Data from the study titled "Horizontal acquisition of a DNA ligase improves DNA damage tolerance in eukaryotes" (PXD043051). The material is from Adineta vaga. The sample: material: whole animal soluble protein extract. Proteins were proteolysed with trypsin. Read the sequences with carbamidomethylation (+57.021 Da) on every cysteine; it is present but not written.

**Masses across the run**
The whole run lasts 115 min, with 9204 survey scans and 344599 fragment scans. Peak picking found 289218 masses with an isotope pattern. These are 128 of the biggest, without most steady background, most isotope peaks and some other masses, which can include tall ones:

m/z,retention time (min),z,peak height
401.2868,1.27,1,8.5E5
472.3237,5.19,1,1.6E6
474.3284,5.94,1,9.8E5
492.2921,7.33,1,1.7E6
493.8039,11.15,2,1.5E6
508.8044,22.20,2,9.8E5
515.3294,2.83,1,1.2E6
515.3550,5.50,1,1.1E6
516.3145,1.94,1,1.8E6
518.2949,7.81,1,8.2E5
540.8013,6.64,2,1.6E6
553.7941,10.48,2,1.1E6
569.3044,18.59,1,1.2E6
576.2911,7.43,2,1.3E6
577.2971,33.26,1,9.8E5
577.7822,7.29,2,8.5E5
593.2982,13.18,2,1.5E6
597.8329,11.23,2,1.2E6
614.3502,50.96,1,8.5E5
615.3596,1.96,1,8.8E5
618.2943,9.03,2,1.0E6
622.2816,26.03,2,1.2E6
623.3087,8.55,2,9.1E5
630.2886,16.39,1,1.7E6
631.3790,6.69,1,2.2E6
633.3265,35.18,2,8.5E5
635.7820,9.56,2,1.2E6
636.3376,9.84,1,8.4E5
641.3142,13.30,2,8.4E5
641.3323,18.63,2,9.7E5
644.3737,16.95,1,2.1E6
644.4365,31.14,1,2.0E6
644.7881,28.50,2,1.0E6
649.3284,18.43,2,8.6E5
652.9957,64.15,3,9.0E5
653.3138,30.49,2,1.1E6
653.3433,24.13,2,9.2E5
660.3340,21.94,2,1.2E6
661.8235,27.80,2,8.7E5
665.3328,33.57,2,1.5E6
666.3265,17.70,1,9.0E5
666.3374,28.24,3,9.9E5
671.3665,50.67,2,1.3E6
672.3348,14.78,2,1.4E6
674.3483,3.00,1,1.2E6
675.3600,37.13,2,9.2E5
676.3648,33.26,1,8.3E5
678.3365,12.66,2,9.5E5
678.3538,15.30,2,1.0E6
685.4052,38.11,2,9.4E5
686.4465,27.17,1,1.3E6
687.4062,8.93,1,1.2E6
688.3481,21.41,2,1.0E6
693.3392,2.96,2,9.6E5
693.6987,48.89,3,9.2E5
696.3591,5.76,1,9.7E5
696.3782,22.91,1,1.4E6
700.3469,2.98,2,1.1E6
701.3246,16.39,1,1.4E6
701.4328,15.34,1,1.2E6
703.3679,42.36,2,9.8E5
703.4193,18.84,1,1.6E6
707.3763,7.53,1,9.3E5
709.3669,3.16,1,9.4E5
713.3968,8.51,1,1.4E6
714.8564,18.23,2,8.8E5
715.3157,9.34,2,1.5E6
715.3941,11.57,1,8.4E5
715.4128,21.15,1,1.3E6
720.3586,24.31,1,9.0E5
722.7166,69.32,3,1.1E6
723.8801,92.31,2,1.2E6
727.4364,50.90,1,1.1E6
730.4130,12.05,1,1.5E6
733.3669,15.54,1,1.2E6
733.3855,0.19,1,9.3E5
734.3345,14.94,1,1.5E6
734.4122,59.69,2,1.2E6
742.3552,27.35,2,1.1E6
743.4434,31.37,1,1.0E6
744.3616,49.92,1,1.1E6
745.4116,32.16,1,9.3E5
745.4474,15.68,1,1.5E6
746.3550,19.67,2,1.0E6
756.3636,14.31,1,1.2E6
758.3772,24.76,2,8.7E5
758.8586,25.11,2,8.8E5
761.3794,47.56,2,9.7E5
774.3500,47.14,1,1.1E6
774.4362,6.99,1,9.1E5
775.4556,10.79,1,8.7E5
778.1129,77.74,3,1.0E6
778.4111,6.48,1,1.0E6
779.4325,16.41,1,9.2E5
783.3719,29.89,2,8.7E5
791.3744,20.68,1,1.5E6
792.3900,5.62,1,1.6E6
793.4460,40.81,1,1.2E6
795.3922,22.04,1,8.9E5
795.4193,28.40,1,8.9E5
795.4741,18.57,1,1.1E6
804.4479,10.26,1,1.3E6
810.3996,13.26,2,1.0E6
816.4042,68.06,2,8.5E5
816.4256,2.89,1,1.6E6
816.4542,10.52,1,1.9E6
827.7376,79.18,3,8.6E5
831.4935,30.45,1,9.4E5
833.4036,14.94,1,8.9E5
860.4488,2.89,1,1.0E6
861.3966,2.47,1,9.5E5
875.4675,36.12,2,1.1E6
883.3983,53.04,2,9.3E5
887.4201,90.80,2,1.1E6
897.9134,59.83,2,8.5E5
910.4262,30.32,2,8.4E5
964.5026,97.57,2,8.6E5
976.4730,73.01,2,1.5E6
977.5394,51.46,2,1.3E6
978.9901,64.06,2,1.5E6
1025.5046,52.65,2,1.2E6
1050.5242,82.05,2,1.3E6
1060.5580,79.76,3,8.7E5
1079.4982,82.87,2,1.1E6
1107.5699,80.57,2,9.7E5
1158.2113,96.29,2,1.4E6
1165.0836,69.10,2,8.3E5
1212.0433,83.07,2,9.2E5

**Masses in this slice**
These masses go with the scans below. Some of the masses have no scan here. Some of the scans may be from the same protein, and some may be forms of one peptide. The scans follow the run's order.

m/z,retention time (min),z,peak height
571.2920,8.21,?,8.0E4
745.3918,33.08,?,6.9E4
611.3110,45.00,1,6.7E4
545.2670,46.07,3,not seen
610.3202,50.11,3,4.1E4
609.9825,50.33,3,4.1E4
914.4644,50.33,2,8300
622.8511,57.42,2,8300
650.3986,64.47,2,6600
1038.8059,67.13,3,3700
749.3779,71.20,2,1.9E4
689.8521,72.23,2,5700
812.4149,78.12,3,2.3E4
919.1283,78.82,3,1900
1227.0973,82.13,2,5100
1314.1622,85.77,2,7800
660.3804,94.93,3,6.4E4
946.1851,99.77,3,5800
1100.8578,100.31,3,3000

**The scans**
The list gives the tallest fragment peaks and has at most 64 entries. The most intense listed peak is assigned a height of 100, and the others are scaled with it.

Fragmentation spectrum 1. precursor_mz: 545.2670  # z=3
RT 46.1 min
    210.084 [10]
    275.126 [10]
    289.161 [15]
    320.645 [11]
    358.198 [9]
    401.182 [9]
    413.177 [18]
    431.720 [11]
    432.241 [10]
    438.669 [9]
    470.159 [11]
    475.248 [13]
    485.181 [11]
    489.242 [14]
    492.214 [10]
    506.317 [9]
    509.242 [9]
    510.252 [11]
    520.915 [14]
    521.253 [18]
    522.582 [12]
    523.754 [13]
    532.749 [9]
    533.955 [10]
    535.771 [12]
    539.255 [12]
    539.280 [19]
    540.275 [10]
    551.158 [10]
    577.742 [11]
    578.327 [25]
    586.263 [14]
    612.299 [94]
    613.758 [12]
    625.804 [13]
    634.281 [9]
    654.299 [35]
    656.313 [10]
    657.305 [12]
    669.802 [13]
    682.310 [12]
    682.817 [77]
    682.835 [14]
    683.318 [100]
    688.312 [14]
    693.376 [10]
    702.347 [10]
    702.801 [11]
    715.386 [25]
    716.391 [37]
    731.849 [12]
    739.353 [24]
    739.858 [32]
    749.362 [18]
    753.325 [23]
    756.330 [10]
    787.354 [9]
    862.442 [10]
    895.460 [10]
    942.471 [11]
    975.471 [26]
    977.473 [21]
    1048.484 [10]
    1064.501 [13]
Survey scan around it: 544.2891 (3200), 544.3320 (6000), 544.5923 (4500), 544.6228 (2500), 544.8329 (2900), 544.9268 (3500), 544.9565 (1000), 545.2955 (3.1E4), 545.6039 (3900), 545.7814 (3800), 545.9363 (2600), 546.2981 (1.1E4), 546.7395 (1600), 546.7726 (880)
Proposed peptides: not identified

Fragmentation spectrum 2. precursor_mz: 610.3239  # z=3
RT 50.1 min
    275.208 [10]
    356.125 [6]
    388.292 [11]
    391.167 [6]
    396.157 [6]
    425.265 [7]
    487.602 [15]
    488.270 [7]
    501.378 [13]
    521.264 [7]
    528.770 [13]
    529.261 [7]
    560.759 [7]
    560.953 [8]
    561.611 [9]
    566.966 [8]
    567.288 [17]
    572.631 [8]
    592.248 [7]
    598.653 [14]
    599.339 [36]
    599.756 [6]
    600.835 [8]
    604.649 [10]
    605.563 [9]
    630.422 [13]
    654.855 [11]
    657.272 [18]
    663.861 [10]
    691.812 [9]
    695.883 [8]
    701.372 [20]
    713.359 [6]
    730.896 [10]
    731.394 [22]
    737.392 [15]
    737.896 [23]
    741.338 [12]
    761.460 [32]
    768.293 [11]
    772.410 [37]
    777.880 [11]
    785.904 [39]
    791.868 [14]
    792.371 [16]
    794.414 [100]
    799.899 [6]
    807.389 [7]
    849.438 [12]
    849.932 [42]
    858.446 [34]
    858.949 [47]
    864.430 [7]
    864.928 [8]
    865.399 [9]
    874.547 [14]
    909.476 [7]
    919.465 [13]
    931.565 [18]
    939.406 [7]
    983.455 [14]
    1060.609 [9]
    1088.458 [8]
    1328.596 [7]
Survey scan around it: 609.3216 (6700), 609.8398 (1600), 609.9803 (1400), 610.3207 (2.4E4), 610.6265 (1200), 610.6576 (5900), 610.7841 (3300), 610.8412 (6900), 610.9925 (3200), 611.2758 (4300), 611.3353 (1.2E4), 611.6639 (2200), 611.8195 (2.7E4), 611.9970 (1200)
Proposed peptides:
#1 FGYHSTILHAFELHR at M+1, moderate, 65%
Source protein: Sulfotransferase (EDS130_LOCUS39532, A0A815VY41, Adineta ricciae), if the peptide is right
Interpreted peaks:
m/z 425.27: y3
m/z 528.77: b9²⁺
m/z 592.25: b5
m/z 701.37: y5
m/z 730.90: y12²⁺
m/z 731.39: y12²⁺ 13C
m/z 772.41: y6
m/z 909.48: y7
m/z 919.47: b8

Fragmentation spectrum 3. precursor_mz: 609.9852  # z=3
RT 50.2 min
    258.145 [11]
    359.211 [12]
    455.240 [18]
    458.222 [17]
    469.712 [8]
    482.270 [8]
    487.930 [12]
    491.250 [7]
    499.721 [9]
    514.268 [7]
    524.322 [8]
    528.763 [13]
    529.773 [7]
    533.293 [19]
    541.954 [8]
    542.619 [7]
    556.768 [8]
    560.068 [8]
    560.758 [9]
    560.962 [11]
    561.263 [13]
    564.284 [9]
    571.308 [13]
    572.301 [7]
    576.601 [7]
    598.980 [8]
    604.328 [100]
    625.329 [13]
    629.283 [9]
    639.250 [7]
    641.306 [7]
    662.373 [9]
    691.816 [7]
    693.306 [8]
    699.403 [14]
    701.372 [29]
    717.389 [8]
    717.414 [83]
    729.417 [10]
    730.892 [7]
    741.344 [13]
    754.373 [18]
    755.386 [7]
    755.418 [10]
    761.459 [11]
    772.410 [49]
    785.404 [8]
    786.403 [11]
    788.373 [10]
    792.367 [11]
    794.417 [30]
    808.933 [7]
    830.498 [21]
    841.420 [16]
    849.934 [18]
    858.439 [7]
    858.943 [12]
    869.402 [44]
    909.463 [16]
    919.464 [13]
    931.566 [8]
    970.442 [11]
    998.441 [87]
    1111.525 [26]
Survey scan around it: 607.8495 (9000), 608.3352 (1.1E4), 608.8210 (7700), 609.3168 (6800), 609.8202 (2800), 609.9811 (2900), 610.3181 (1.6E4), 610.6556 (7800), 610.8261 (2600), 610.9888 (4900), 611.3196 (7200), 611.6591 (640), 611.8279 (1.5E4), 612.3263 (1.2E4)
Proposed peptides:
#1 FGYHSTILHAFELHR, high, 85%
Source protein: Sulfotransferase (EDS130_LOCUS39532, A0A815VY41, Adineta ricciae)
Interpreted peaks:
m/z 455.24: y7²⁺
m/z 528.76: b9²⁺
m/z 541.95: y13³⁺
m/z 560.96: y14³⁺
m/z 564.28: b10²⁺
m/z 662.37: y11²⁺
m/z 693.31: b6
m/z 701.37: y5
m/z 730.89: y12²⁺
m/z 755.39: y6-NH3
m/z 772.41: y6
m/z 788.37: b7-H2O
m/z 909.46: y7
m/z 919.46: b8

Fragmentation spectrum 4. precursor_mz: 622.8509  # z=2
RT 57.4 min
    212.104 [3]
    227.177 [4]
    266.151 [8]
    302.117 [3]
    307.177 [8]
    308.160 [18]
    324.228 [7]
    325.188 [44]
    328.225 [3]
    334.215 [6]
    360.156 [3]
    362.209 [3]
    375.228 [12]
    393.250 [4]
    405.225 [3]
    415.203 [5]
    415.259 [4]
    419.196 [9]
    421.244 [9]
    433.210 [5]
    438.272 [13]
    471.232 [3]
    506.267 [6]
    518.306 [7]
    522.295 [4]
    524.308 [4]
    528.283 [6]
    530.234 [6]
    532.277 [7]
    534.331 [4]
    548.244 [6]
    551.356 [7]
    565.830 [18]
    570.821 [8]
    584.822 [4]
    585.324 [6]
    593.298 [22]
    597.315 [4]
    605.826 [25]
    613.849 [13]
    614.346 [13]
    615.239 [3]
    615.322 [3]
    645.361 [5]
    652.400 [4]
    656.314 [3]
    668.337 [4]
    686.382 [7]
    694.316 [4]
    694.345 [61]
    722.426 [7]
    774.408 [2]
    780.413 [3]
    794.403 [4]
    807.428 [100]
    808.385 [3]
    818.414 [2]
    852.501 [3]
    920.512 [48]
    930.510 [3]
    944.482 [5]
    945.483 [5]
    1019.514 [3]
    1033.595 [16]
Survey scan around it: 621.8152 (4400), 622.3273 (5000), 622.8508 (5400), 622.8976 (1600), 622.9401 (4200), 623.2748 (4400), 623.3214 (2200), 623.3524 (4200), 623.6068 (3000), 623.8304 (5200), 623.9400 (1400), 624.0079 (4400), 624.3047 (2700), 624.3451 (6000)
Proposed peptides:
#1 NPLIITSMVEK, very high, 99%
Source protein: rRNA adenine N(6)-methyltransferase (EDS130_LOCUS25964, A0A814X7G4, Adineta ricciae)
Interpreted peaks:
m/z 212.10: b2
m/z 227.18: internal LI
m/z 307.18: b3-H2O
m/z 308.16: b3-NH3
m/z 324.23: internal PLI
m/z 325.19: b3
m/z 328.23: internal IIT
m/z 375.23: y3
m/z 415.26: internal IITS
m/z 419.20: internal TSMV
m/z 421.24: b4-NH3
m/z 433.21: internal ITSM
m/z 438.27: b4
m/z 506.27: y4
m/z 534.33: b5-NH3
m/z 551.36: b5
m/z 565.83: y10²⁺
m/z 593.30: y5
m/z 613.85: precursor-H2O²⁺
m/z 614.35: precursor-H2O²⁺ 13C
m/z 652.40: b6
m/z 694.35: y6
m/z 807.43: y7
m/z 920.51: y8
m/z 1033.60: y9

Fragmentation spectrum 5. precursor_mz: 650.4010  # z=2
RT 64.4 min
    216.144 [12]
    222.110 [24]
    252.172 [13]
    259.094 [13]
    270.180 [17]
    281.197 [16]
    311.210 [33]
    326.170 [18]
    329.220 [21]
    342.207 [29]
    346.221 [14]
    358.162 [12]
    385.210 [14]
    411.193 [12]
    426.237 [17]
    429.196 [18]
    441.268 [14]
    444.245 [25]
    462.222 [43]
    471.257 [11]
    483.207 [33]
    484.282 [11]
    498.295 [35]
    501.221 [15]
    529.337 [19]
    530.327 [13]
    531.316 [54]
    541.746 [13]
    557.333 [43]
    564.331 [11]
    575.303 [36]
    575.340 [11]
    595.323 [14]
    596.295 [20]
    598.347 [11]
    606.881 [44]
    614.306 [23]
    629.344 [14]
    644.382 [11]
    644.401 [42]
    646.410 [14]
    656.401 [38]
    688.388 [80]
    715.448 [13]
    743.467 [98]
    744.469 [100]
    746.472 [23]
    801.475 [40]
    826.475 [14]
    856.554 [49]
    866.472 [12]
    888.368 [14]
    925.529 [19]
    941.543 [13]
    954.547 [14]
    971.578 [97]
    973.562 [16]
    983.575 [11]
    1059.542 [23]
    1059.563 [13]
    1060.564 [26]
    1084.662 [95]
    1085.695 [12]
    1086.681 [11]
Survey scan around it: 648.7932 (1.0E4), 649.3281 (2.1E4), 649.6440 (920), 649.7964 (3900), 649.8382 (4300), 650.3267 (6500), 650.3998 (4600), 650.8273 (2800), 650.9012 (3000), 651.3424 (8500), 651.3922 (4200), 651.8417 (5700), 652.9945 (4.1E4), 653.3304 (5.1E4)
Proposed peptides:
#1 SKLDIVIGDVLK, very high, 99%
Source protein: rRNA adenine N(6)-methyltransferase (EDS130_LOCUS25964, A0A814X7G4, Adineta ricciae)
Interpreted peaks:
m/z 270.18: internal VIG
m/z 311.21: b3-H2O
m/z 329.22: b3
m/z 342.21: internal LDI
m/z 385.21: internal VIGD
m/z 426.24: b4-H2O
m/z 444.25: b4
m/z 529.34: a5
m/z 531.32: y5
m/z 557.33: b5
m/z 606.88: y11²⁺
m/z 644.40: y6
m/z 656.40: b6
m/z 743.47: y7
m/z 856.55: y8
m/z 941.54: b9
m/z 954.55: y9-NH3
m/z 971.58: y9
m/z 1084.66: y10
Looks chimeric with: ELEEILLDEAK (2+, m/z 651.35): y4 462.22, b4 501.22, y5 575.30, b5 614.31, y6 688.39, y7 801.48, y9 1059.56

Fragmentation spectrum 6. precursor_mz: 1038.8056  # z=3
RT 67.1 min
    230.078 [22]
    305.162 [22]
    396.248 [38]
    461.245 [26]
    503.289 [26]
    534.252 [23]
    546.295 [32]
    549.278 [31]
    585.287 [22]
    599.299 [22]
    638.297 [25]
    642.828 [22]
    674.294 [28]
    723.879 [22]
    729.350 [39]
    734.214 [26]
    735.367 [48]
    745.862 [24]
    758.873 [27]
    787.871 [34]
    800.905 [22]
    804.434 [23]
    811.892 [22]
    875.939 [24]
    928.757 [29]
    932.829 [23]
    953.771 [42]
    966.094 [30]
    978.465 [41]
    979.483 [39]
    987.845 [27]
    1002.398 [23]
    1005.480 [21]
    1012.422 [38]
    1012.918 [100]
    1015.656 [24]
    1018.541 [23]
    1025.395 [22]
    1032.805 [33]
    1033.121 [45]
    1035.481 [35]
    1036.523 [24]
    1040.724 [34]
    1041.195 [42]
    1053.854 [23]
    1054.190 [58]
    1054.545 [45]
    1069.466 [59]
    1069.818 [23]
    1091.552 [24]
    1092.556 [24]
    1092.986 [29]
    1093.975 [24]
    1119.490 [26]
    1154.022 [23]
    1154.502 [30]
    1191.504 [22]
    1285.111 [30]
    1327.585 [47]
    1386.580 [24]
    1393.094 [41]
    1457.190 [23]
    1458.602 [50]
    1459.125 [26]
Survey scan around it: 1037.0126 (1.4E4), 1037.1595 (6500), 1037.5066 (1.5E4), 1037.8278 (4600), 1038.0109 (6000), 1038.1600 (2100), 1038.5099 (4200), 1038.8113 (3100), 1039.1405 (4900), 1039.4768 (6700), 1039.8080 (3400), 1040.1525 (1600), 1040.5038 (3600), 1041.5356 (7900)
Proposed peptides:
#1 FANKPYSLDNNYDDYQVHFTVMNYR, high, 90%
Source protein: Tubulin--tyrosine ligase-like protein 12 SET-like domain-containing protein (EDS130_LOCUS26859, A0A814YJI9, Adineta ricciae)
Interpreted peaks:
m/z 305.16: a3
m/z 461.25: b4
m/z 534.25: y8²⁺
m/z 729.35: y11²⁺
m/z 1032.81: precursor-H2O³⁺
m/z 1033.12: precursor-NH3³⁺
m/z 1036.52: b9
m/z 1092.99: b18²⁺
m/z 1154.02: y18²⁺
m/z 1327.59: y21²⁺

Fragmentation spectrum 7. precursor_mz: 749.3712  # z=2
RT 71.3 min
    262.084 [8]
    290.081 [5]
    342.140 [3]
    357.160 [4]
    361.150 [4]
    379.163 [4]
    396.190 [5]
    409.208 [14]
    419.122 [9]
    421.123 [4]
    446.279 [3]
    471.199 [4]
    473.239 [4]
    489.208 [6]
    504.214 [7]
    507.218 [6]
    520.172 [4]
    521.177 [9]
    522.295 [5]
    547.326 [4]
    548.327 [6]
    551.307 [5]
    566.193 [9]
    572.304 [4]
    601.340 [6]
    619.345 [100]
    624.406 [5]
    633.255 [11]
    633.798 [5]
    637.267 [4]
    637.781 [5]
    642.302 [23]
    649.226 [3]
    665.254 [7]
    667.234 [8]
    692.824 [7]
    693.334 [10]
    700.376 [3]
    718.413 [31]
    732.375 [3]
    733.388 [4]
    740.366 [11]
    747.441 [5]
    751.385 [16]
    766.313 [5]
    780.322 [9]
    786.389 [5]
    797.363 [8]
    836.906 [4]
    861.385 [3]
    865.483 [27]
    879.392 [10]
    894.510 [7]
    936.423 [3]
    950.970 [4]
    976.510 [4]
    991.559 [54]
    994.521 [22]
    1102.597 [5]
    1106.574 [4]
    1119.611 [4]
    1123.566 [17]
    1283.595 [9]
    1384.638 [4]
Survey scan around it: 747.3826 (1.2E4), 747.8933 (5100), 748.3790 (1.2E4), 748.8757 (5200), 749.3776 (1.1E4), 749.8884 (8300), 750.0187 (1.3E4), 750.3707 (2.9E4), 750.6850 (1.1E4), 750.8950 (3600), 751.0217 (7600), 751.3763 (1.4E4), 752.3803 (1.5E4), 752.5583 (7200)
Proposed peptides:
#1 ITCEEFVPLFDK, very high, 99%
Source protein: Tubulin--tyrosine ligase-like protein 12 SET-like domain-containing protein (EDS130_LOCUS26859, A0A814YJI9, Adineta ricciae)
Interpreted peaks:
m/z 262.08: internal TC
m/z 290.08: internal CE
m/z 357.16: b3-H2O
m/z 409.21: y3
m/z 419.12: internal CEE
m/z 473.24: internal EFVP
m/z 504.21: b4
m/z 520.17: internal TCEE
m/z 522.30: y4
m/z 566.19: internal CEEF
m/z 601.34: y5-H2O
m/z 619.35: y5
m/z 633.26: b5
m/z 642.30: y10²⁺
m/z 692.82: y11²⁺
m/z 718.41: y6
m/z 740.37: precursor-H2O²⁺
m/z 780.32: b6
m/z 861.39: b7-H2O
m/z 865.48: y7
m/z 879.39: b7
m/z 976.51: y8-H2O
m/z 994.52: y8
m/z 1123.57: y9
m/z 1283.60: y10
m/z 1384.64: y11

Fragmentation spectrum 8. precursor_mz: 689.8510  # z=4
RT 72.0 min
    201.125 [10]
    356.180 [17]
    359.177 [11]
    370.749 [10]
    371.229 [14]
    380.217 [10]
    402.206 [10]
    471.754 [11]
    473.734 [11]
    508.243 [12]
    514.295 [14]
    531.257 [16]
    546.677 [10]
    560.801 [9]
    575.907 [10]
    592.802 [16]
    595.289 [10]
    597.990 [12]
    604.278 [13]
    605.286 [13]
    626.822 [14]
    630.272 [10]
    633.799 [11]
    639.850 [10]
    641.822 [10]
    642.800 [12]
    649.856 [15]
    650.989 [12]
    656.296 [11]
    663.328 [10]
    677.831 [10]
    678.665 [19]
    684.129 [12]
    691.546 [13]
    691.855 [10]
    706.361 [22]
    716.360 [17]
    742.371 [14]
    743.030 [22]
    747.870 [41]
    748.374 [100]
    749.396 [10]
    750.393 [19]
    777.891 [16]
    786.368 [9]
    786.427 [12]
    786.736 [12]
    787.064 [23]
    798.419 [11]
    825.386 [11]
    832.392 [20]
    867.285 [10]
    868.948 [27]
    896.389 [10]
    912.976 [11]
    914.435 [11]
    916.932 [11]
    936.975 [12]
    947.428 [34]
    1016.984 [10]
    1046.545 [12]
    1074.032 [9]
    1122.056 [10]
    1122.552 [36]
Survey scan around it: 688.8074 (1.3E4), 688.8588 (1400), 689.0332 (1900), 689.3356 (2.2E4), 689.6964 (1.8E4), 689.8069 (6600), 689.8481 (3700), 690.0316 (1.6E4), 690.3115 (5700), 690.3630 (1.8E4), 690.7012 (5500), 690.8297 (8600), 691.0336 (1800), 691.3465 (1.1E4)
Proposed peptides:
#1 TADLIPLCHQLPLSHIDIDYEHR, high, 90%
Source protein: cyclic pyranopterin monophosphate synthase (EDS130_LOCUS13203, A0A814EE66, Adineta ricciae)
Interpreted peaks:
m/z 514.30: b5
m/z 604.28: y4
m/z 633.80: y10-H2O²⁺
m/z 642.80: y10²⁺
m/z 747.87: y12²⁺
m/z 748.37: y18³⁺
m/z 832.39: y6
m/z 936.98: y15²⁺
m/z 947.43: y7
m/z 1016.98: y16²⁺
m/z 1122.06: y18²⁺

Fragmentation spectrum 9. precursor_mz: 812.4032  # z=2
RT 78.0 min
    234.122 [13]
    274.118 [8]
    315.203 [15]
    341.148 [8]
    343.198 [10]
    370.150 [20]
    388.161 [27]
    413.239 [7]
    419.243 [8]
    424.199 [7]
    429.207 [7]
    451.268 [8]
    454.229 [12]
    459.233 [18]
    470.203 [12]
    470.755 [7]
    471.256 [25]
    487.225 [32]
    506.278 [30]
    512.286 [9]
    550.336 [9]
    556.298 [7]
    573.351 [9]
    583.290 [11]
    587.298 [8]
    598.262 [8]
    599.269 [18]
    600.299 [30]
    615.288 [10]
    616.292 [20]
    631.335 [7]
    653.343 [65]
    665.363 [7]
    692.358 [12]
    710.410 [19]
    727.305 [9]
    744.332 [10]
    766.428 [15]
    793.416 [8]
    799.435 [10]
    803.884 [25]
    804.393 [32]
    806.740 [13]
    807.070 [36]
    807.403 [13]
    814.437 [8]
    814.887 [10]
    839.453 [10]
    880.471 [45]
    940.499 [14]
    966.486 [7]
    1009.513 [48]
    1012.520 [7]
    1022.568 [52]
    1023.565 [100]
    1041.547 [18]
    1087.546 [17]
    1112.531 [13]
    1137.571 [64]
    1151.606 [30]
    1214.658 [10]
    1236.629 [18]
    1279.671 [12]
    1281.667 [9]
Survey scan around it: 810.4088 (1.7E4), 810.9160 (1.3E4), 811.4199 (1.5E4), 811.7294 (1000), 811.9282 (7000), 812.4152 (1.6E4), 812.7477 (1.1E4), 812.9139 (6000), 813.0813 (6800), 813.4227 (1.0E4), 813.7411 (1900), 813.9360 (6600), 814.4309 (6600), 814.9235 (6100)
Proposed peptides:
#1 WSNVQENIFSMIR, low, 50%
#2 WSNVQENIFAM(ox)IR, low, 50%
Source protein: Tubulin--tyrosine ligase-like protein 12 SET-like domain-containing protein (EDS130_LOCUS26859, A0A814YJI9, Adineta ricciae), if the peptide is right
Interpreted peaks for the leading candidate:
m/z 274.12: b2
m/z 370.15: b3-H2O
m/z 388.16: b3
m/z 419.24: y3
m/z 429.21: internal SNVQ
m/z 459.23: a4
m/z 470.20: b4-NH3
m/z 487.23: b4
m/z 506.28: y4
m/z 598.26: b5-NH3
m/z 615.29: b5
m/z 653.34: y5
m/z 727.31: b6-NH3
m/z 744.33: b6
m/z 766.43: y6
m/z 803.88: precursor-NH3²⁺
m/z 804.39: precursor-NH3²⁺ 13C
m/z 880.47: y7
m/z 1009.51: y8
m/z 1137.57: y9
m/z 1236.63: y10

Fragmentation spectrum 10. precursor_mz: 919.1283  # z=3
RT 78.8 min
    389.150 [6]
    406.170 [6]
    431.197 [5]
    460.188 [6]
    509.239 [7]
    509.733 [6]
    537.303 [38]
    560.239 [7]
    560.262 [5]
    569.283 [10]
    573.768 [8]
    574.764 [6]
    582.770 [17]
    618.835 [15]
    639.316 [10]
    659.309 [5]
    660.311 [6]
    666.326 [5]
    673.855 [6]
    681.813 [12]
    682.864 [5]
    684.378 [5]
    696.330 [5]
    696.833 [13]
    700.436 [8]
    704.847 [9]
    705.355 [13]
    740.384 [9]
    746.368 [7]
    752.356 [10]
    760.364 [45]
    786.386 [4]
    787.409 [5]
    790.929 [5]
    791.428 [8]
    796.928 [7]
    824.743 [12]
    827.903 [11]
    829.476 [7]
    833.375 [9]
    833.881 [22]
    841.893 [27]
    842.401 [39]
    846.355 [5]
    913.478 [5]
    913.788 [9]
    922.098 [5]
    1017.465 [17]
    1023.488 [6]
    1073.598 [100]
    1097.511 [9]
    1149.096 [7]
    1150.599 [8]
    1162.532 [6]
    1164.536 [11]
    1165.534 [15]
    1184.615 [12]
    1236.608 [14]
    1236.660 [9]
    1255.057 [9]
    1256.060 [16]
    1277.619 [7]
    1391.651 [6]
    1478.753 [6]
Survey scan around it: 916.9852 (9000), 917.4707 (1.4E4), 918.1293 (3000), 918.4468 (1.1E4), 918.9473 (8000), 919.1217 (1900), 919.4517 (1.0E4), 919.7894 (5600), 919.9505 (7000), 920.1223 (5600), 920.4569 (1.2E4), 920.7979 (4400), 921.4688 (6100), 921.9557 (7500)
Proposed peptides:
#1 KLCEETQQFINQYPFENVINIK, high, 90%
Source protein: Tubulin--tyrosine ligase-like protein 12 SET-like domain-containing protein (EDS130_LOCUS26859, A0A814YJI9, Adineta ricciae)
Interpreted peaks:
m/z 406.17: internal NQY
m/z 509.24: b8²⁺
m/z 537.30: y9²⁺
m/z 573.77: b9-H2O²⁺
m/z 582.77: b9²⁺
m/z 618.84: y10²⁺
m/z 639.32: b10²⁺
m/z 673.86: y11-H2O²⁺
m/z 682.86: y11²⁺
m/z 696.33: b11²⁺
m/z 700.44: y6
m/z 760.36: b12²⁺
m/z 829.48: y7
m/z 833.38: b13-NH3²⁺
m/z 841.89: b13²⁺
m/z 842.40: b13²⁺ 13C
m/z 1017.47: b8
m/z 1073.60: y9
m/z 1164.54: b9
m/z 1165.53: b9 13C
m/z 1236.66: y10
m/z 1277.62: b10
m/z 1391.65: b11
m/z 1478.75: y12

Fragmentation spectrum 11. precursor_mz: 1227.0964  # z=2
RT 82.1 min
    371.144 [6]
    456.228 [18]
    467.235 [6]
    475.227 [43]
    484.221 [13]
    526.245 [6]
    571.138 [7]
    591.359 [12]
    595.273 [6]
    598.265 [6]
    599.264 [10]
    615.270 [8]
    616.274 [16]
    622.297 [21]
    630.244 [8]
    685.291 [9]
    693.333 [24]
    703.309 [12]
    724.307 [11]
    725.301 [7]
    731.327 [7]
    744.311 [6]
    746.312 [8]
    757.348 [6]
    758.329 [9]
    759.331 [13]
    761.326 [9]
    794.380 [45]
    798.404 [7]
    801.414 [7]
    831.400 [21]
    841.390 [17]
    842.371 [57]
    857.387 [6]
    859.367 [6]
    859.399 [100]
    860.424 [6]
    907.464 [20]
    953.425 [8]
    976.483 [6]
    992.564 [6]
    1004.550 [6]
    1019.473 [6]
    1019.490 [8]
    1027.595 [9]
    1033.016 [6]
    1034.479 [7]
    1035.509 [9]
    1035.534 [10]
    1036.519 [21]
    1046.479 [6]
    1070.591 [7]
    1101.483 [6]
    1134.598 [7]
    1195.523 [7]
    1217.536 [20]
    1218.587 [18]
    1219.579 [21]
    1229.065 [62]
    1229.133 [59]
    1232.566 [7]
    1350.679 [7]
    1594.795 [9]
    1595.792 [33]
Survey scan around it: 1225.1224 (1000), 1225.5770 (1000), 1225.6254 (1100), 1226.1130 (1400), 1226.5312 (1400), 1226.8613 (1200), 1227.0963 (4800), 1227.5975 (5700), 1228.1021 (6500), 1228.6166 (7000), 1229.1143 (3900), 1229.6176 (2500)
Proposed peptides:
#1 EQMINSGVPFESVQLTAFGQDR, very high, 99%
Source protein: Mitochondrial chaperone BCS1 (EDS130_LOCUS24142, A0A815XSL0, Adineta ricciae)
Interpreted peaks:
m/z 371.14: b3-H2O
m/z 475.23: y4
m/z 484.22: b4-H2O
m/z 598.27: b5-H2O
m/z 616.27: b5
m/z 622.30: y5
m/z 685.29: b6-H2O
m/z 693.33: y6
m/z 703.31: b6
m/z 794.38: y7
m/z 831.40: a8
m/z 841.39: b8-H2O
m/z 842.37: b8-NH3
m/z 859.40: b8
m/z 907.46: y8
m/z 976.48: y18²⁺
m/z 1033.02: y19²⁺
m/z 1035.53: y9
m/z 1134.60: y10
m/z 1218.59: precursor-NH3²⁺
m/z 1232.57: b11
m/z 1350.68: y12
m/z 1594.80: y14

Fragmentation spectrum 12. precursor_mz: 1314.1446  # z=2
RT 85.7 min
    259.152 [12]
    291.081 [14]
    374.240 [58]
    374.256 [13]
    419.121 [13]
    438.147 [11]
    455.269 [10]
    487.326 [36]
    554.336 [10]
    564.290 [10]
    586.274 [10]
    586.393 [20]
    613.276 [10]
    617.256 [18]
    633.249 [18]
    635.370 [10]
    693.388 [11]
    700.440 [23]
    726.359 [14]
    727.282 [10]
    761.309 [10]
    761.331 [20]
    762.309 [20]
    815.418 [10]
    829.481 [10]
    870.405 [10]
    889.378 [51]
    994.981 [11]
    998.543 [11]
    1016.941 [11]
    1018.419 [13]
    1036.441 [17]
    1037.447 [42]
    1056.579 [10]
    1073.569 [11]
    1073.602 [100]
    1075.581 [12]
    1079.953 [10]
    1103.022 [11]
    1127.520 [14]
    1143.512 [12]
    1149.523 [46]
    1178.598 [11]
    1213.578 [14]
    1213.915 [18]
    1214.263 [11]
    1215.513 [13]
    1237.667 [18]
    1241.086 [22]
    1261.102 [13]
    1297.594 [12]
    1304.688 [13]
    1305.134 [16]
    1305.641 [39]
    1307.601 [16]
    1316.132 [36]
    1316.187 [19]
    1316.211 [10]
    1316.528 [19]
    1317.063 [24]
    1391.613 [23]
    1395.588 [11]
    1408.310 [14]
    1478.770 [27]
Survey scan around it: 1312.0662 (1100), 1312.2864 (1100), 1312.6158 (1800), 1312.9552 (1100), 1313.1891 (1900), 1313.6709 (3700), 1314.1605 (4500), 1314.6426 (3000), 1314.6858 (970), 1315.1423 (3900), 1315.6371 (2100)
Compared with scan 10, this peptide measures about 128.09 Da lighter. Shared peaks include scan 10's y6, y7, y9 and y12. Moved by the same mass: that scan's b8 to 889.38 (b7 here), b9 to 1036.44 (b8 here), b10 to 1149.52 (b9 here).
Proposed peptides:
#1 LCEETQQFINQYPFENVINIK, very high, 99%
Source protein: Tubulin--tyrosine ligase-like protein 12 SET-like domain-containing protein (EDS130_LOCUS26859, A0A814YJI9, Adineta ricciae)
Interpreted peaks:
m/z 374.24: y3
m/z 419.12: internal CEE
m/z 487.33: y4
m/z 586.39: y5
m/z 633.25: b5
m/z 700.44: y6
m/z 761.31: b6
m/z 829.48: y7
m/z 889.38: b7
m/z 1018.42: b8-H2O
m/z 1036.44: b8
m/z 1056.58: y9-NH3
m/z 1073.60: y9
m/z 1149.52: b9
m/z 1305.13: precursor-H2O²⁺
m/z 1305.64: precursor-NH3²⁺
m/z 1391.61: b11
m/z 1478.77: y12

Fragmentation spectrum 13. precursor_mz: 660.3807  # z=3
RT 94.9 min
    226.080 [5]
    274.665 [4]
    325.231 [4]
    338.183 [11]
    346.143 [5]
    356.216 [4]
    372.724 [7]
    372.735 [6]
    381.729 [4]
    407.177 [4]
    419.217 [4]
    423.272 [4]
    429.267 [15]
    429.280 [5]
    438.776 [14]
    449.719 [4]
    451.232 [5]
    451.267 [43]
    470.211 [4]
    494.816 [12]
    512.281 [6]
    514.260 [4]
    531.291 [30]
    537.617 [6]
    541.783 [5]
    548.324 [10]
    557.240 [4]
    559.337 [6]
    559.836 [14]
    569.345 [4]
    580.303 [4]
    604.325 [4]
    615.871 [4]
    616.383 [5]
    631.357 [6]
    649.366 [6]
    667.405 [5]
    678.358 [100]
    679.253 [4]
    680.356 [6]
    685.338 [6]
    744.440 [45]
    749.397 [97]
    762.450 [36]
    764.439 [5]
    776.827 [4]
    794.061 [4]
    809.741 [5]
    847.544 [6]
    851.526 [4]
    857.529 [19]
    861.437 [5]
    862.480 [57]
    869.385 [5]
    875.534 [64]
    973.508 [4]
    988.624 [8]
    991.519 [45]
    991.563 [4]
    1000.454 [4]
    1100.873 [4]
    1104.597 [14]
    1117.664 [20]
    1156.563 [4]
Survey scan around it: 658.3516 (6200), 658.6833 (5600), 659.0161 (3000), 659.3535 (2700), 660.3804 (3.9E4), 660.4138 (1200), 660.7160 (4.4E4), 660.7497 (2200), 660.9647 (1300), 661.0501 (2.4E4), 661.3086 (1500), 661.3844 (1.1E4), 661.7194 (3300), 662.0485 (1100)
Proposed peptides:
#1 GVFTIDKTELIQVGRFR, high, 85%
Source protein: NF-X1-type domain-containing protein (QVE165_LOCUS37944, A0A815M7X6, Adineta steineri)
Interpreted peaks:
m/z 381.73: y6²⁺
m/z 494.82: y8²⁺
m/z 559.34: y9²⁺
m/z 762.45: y6
m/z 862.48: b8
m/z 875.53: y7
m/z 973.51: b9-H2O
m/z 988.62: y8
m/z 991.52: b9
m/z 1117.66: y9

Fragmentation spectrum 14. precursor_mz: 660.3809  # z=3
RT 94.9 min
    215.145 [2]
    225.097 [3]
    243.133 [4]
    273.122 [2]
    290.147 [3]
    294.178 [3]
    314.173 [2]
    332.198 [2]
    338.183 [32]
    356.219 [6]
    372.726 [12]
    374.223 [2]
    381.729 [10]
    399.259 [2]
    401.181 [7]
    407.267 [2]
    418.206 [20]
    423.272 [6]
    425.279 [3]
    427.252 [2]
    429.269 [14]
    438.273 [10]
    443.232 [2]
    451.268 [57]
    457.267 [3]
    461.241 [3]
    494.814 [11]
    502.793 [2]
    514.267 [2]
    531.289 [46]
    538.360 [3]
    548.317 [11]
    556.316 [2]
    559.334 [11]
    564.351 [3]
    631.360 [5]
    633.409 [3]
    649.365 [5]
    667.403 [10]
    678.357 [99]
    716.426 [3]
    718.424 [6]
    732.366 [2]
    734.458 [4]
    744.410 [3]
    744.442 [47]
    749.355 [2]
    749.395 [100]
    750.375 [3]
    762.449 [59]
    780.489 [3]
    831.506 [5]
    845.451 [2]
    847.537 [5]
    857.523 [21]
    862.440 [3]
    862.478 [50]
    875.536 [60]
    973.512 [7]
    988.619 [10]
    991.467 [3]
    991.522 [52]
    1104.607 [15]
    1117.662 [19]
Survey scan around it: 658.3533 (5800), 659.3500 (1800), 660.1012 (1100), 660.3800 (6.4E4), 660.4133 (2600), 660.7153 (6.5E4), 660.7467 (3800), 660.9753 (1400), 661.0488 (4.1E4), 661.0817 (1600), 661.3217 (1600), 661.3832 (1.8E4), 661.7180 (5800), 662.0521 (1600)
The same precursor as scan 13 and at about the same time. Recurring here: that scan's b9, y6, y6²⁺, y7, y8, y8²⁺, y9 and y9²⁺.
Proposed peptides:
#1 GVFTIDKTELIQVGRFR, high, 90%
Source protein: NF-X1-type domain-containing protein (QVE165_LOCUS37944, A0A815M7X6, Adineta steineri)
Interpreted peaks:
m/z 381.73: y6²⁺
m/z 438.27: y7²⁺
m/z 494.81: y8²⁺
m/z 559.33: y9²⁺
m/z 744.41: b7-NH3
m/z 762.45: y6
m/z 845.45: b8-NH3
m/z 862.48: b8
m/z 875.54: y7
m/z 973.51: b9-H2O
m/z 988.62: y8
m/z 991.52: b9
m/z 1104.61: b10
m/z 1117.66: y9

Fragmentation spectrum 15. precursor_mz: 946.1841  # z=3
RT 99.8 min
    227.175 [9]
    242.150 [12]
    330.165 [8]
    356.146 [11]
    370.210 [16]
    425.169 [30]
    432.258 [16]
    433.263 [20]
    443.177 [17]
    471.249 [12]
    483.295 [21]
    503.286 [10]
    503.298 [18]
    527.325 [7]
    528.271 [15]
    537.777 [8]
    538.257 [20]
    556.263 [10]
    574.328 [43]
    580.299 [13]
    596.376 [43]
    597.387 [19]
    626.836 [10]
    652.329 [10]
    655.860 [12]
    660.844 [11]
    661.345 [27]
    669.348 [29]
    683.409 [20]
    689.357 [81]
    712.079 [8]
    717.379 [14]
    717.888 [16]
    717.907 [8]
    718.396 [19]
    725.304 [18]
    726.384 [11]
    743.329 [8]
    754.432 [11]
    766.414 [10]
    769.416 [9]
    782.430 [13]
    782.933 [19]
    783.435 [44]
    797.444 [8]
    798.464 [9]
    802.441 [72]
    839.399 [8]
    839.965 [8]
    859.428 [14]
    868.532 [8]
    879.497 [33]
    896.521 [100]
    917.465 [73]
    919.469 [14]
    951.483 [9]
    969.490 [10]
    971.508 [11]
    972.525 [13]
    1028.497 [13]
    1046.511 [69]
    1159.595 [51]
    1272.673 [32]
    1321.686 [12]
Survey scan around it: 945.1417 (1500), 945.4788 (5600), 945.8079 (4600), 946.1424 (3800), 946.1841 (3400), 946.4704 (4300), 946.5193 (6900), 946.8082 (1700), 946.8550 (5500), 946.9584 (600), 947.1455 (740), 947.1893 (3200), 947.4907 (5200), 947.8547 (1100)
Proposed peptides:
#1 LQQLLSNVPEESIILLEDIDAATVGR, very high, 99%
Source protein: Mitochondrial chaperone BCS1 (EDS130_LOCUS24142, A0A815XSL0, Adineta ricciae)
Interpreted peaks:
m/z 227.18: internal LL
m/z 242.15: b2
m/z 330.17: internal ESI
m/z 356.15: internal PEE
m/z 370.21: b3
m/z 432.26: y4
m/z 443.18: internal PEES
m/z 483.30: b4
m/z 503.30: y5
m/z 556.26: internal PEESI
m/z 574.33: y6
m/z 580.30: y11²⁺
m/z 596.38: b5
m/z 669.35: internal PEESII
m/z 683.41: b6
m/z 689.36: y7
m/z 797.44: b7
m/z 802.44: y8
m/z 879.50: b8-NH3
m/z 896.52: b8
m/z 917.47: y9
m/z 1028.50: y10-H2O
m/z 1046.51: y10
m/z 1159.60: y11
m/z 1272.67: y12
m/z 1321.69: b12-NH3

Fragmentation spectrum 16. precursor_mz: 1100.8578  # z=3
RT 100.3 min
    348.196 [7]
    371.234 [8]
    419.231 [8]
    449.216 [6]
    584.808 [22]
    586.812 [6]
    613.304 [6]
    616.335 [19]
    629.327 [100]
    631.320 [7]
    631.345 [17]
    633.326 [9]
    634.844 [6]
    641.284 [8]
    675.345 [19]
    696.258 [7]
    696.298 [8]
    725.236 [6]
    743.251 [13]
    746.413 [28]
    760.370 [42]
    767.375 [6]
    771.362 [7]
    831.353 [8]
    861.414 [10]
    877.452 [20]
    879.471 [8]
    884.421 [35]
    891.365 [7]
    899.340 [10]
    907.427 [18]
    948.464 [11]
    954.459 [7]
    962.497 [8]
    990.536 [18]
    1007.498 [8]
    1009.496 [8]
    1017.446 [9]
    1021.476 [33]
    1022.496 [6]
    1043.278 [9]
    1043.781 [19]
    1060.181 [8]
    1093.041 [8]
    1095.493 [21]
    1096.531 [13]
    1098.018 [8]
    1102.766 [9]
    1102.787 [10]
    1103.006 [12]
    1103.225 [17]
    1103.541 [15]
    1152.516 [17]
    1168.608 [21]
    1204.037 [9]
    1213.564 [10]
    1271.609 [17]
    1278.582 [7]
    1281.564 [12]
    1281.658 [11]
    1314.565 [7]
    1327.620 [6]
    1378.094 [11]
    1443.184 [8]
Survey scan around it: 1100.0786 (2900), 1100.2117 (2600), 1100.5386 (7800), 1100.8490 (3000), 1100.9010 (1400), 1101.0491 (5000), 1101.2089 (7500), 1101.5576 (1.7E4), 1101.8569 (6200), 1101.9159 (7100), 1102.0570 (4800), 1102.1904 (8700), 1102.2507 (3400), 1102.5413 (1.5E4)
Proposed peptides:
#1 AIYAVDLMLDENGQPYLLEMNFMPDIER, very high, 99%
Source protein: Tubulin--tyrosine ligase-like protein 12 SET-like domain-containing protein (EDS130_LOCUS26859, A0A814YJI9, Adineta ricciae)
Interpreted peaks:
m/z 348.20: b3
m/z 419.23: b4
m/z 616.34: internal PYLLE
m/z 629.33: y5
m/z 633.33: b6
m/z 641.28: y10²⁺
m/z 746.41: b7
m/z 760.37: y6
m/z 877.45: b8
m/z 884.42: y14²⁺
m/z 907.43: y7
m/z 948.46: y15²⁺
m/z 990.54: b9
m/z 1021.48: y8
m/z 1152.52: y9
m/z 1204.04: y20-NH3²⁺
m/z 1281.56: y10

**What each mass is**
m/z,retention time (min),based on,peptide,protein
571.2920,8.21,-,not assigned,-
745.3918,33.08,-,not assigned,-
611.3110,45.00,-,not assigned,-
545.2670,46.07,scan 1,not assigned,-
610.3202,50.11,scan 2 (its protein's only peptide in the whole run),FGYHSTILHAFELHR at M+1 (uncertain),"Sulfotransferase (A0A815VY41), if the peptide is right (rests on one peptide)"
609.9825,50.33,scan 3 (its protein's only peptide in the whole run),FGYHSTILHAFELHR,Sulfotransferase (A0A815VY41) (rests on one peptide)
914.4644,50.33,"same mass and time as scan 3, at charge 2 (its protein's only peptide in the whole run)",FGYHSTILHAFELHR,Sulfotransferase (A0A815VY41) (rests on one peptide)
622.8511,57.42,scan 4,NPLIITSMVEK,rRNA adenine N(6)-methyltransferase (A0A814X7G4)
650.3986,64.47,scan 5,SKLDIVIGDVLK,rRNA adenine N(6)-methyltransferase (A0A814X7G4)
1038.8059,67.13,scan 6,FANKPYSLDNNYDDYQVHFTVMNYR,Tubulin--tyrosine ligase-like protein 12 SET-like domain-containing protein (A0A814YJI9)
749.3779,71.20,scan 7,ITCEEFVPLFDK,Tubulin--tyrosine ligase-like protein 12 SET-like domain-containing protein (A0A814YJI9)
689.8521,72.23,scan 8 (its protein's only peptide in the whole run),TADLIPLCHQLPLSHIDIDYEHR,cyclic pyranopterin monophosphate synthase (A0A814EE66) (rests on one peptide)
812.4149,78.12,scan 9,WSNVQENIFSMIR (uncertain),"Tubulin--tyrosine ligase-like protein 12 SET-like domain-containing protein (A0A814YJI9), if the peptide is right"
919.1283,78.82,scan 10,KLCEETQQFINQYPFENVINIK,Tubulin--tyrosine ligase-like protein 12 SET-like domain-containing protein (A0A814YJI9)
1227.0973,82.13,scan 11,EQMINSGVPFESVQLTAFGQDR,Mitochondrial chaperone BCS1 (A0A815XSL0)
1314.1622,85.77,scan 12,LCEETQQFINQYPFENVINIK,Tubulin--tyrosine ligase-like protein 12 SET-like domain-containing protein (A0A814YJI9)
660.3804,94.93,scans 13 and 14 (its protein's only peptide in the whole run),GVFTIDKTELIQVGRFR,NF-X1-type domain-containing protein (A0A815M7X6) (rests on one peptide)
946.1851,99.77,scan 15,LQQLLSNVPEESIILLEDIDAATVGR,Mitochondrial chaperone BCS1 (A0A815XSL0)
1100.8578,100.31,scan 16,AIYAVDLMLDENGQPYLLEMNFMPDIER,Tubulin--tyrosine ligase-like protein 12 SET-like domain-containing protein (A0A814YJI9)

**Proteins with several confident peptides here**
- Scans 4 and 5: 2 peptides of rRNA adenine N(6)-methyltransferase (EDS130_LOCUS25964, A0A814X7G4, Adineta ricciae). These scans cover residues 334-344 and 398-409 of its 606 residues.
- Scans 6, 7, 10, 12 and 16: 5 peptides of Tubulin--tyrosine ligase-like protein 12 SET-like domain-containing protein (EDS130_LOCUS26859, A0A814YJI9, Adineta ricciae). These scans cover residues 321-342, 476-500, 508-519 and 561-588 of its 620 residues. Scan 9 may belong here too.
- Scans 11 and 15: 2 peptides of Mitochondrial chaperone BCS1 (EDS130_LOCUS24142, A0A815XSL0, Adineta ricciae). These scans cover residues 122-143 and 265-290 of its 423 residues.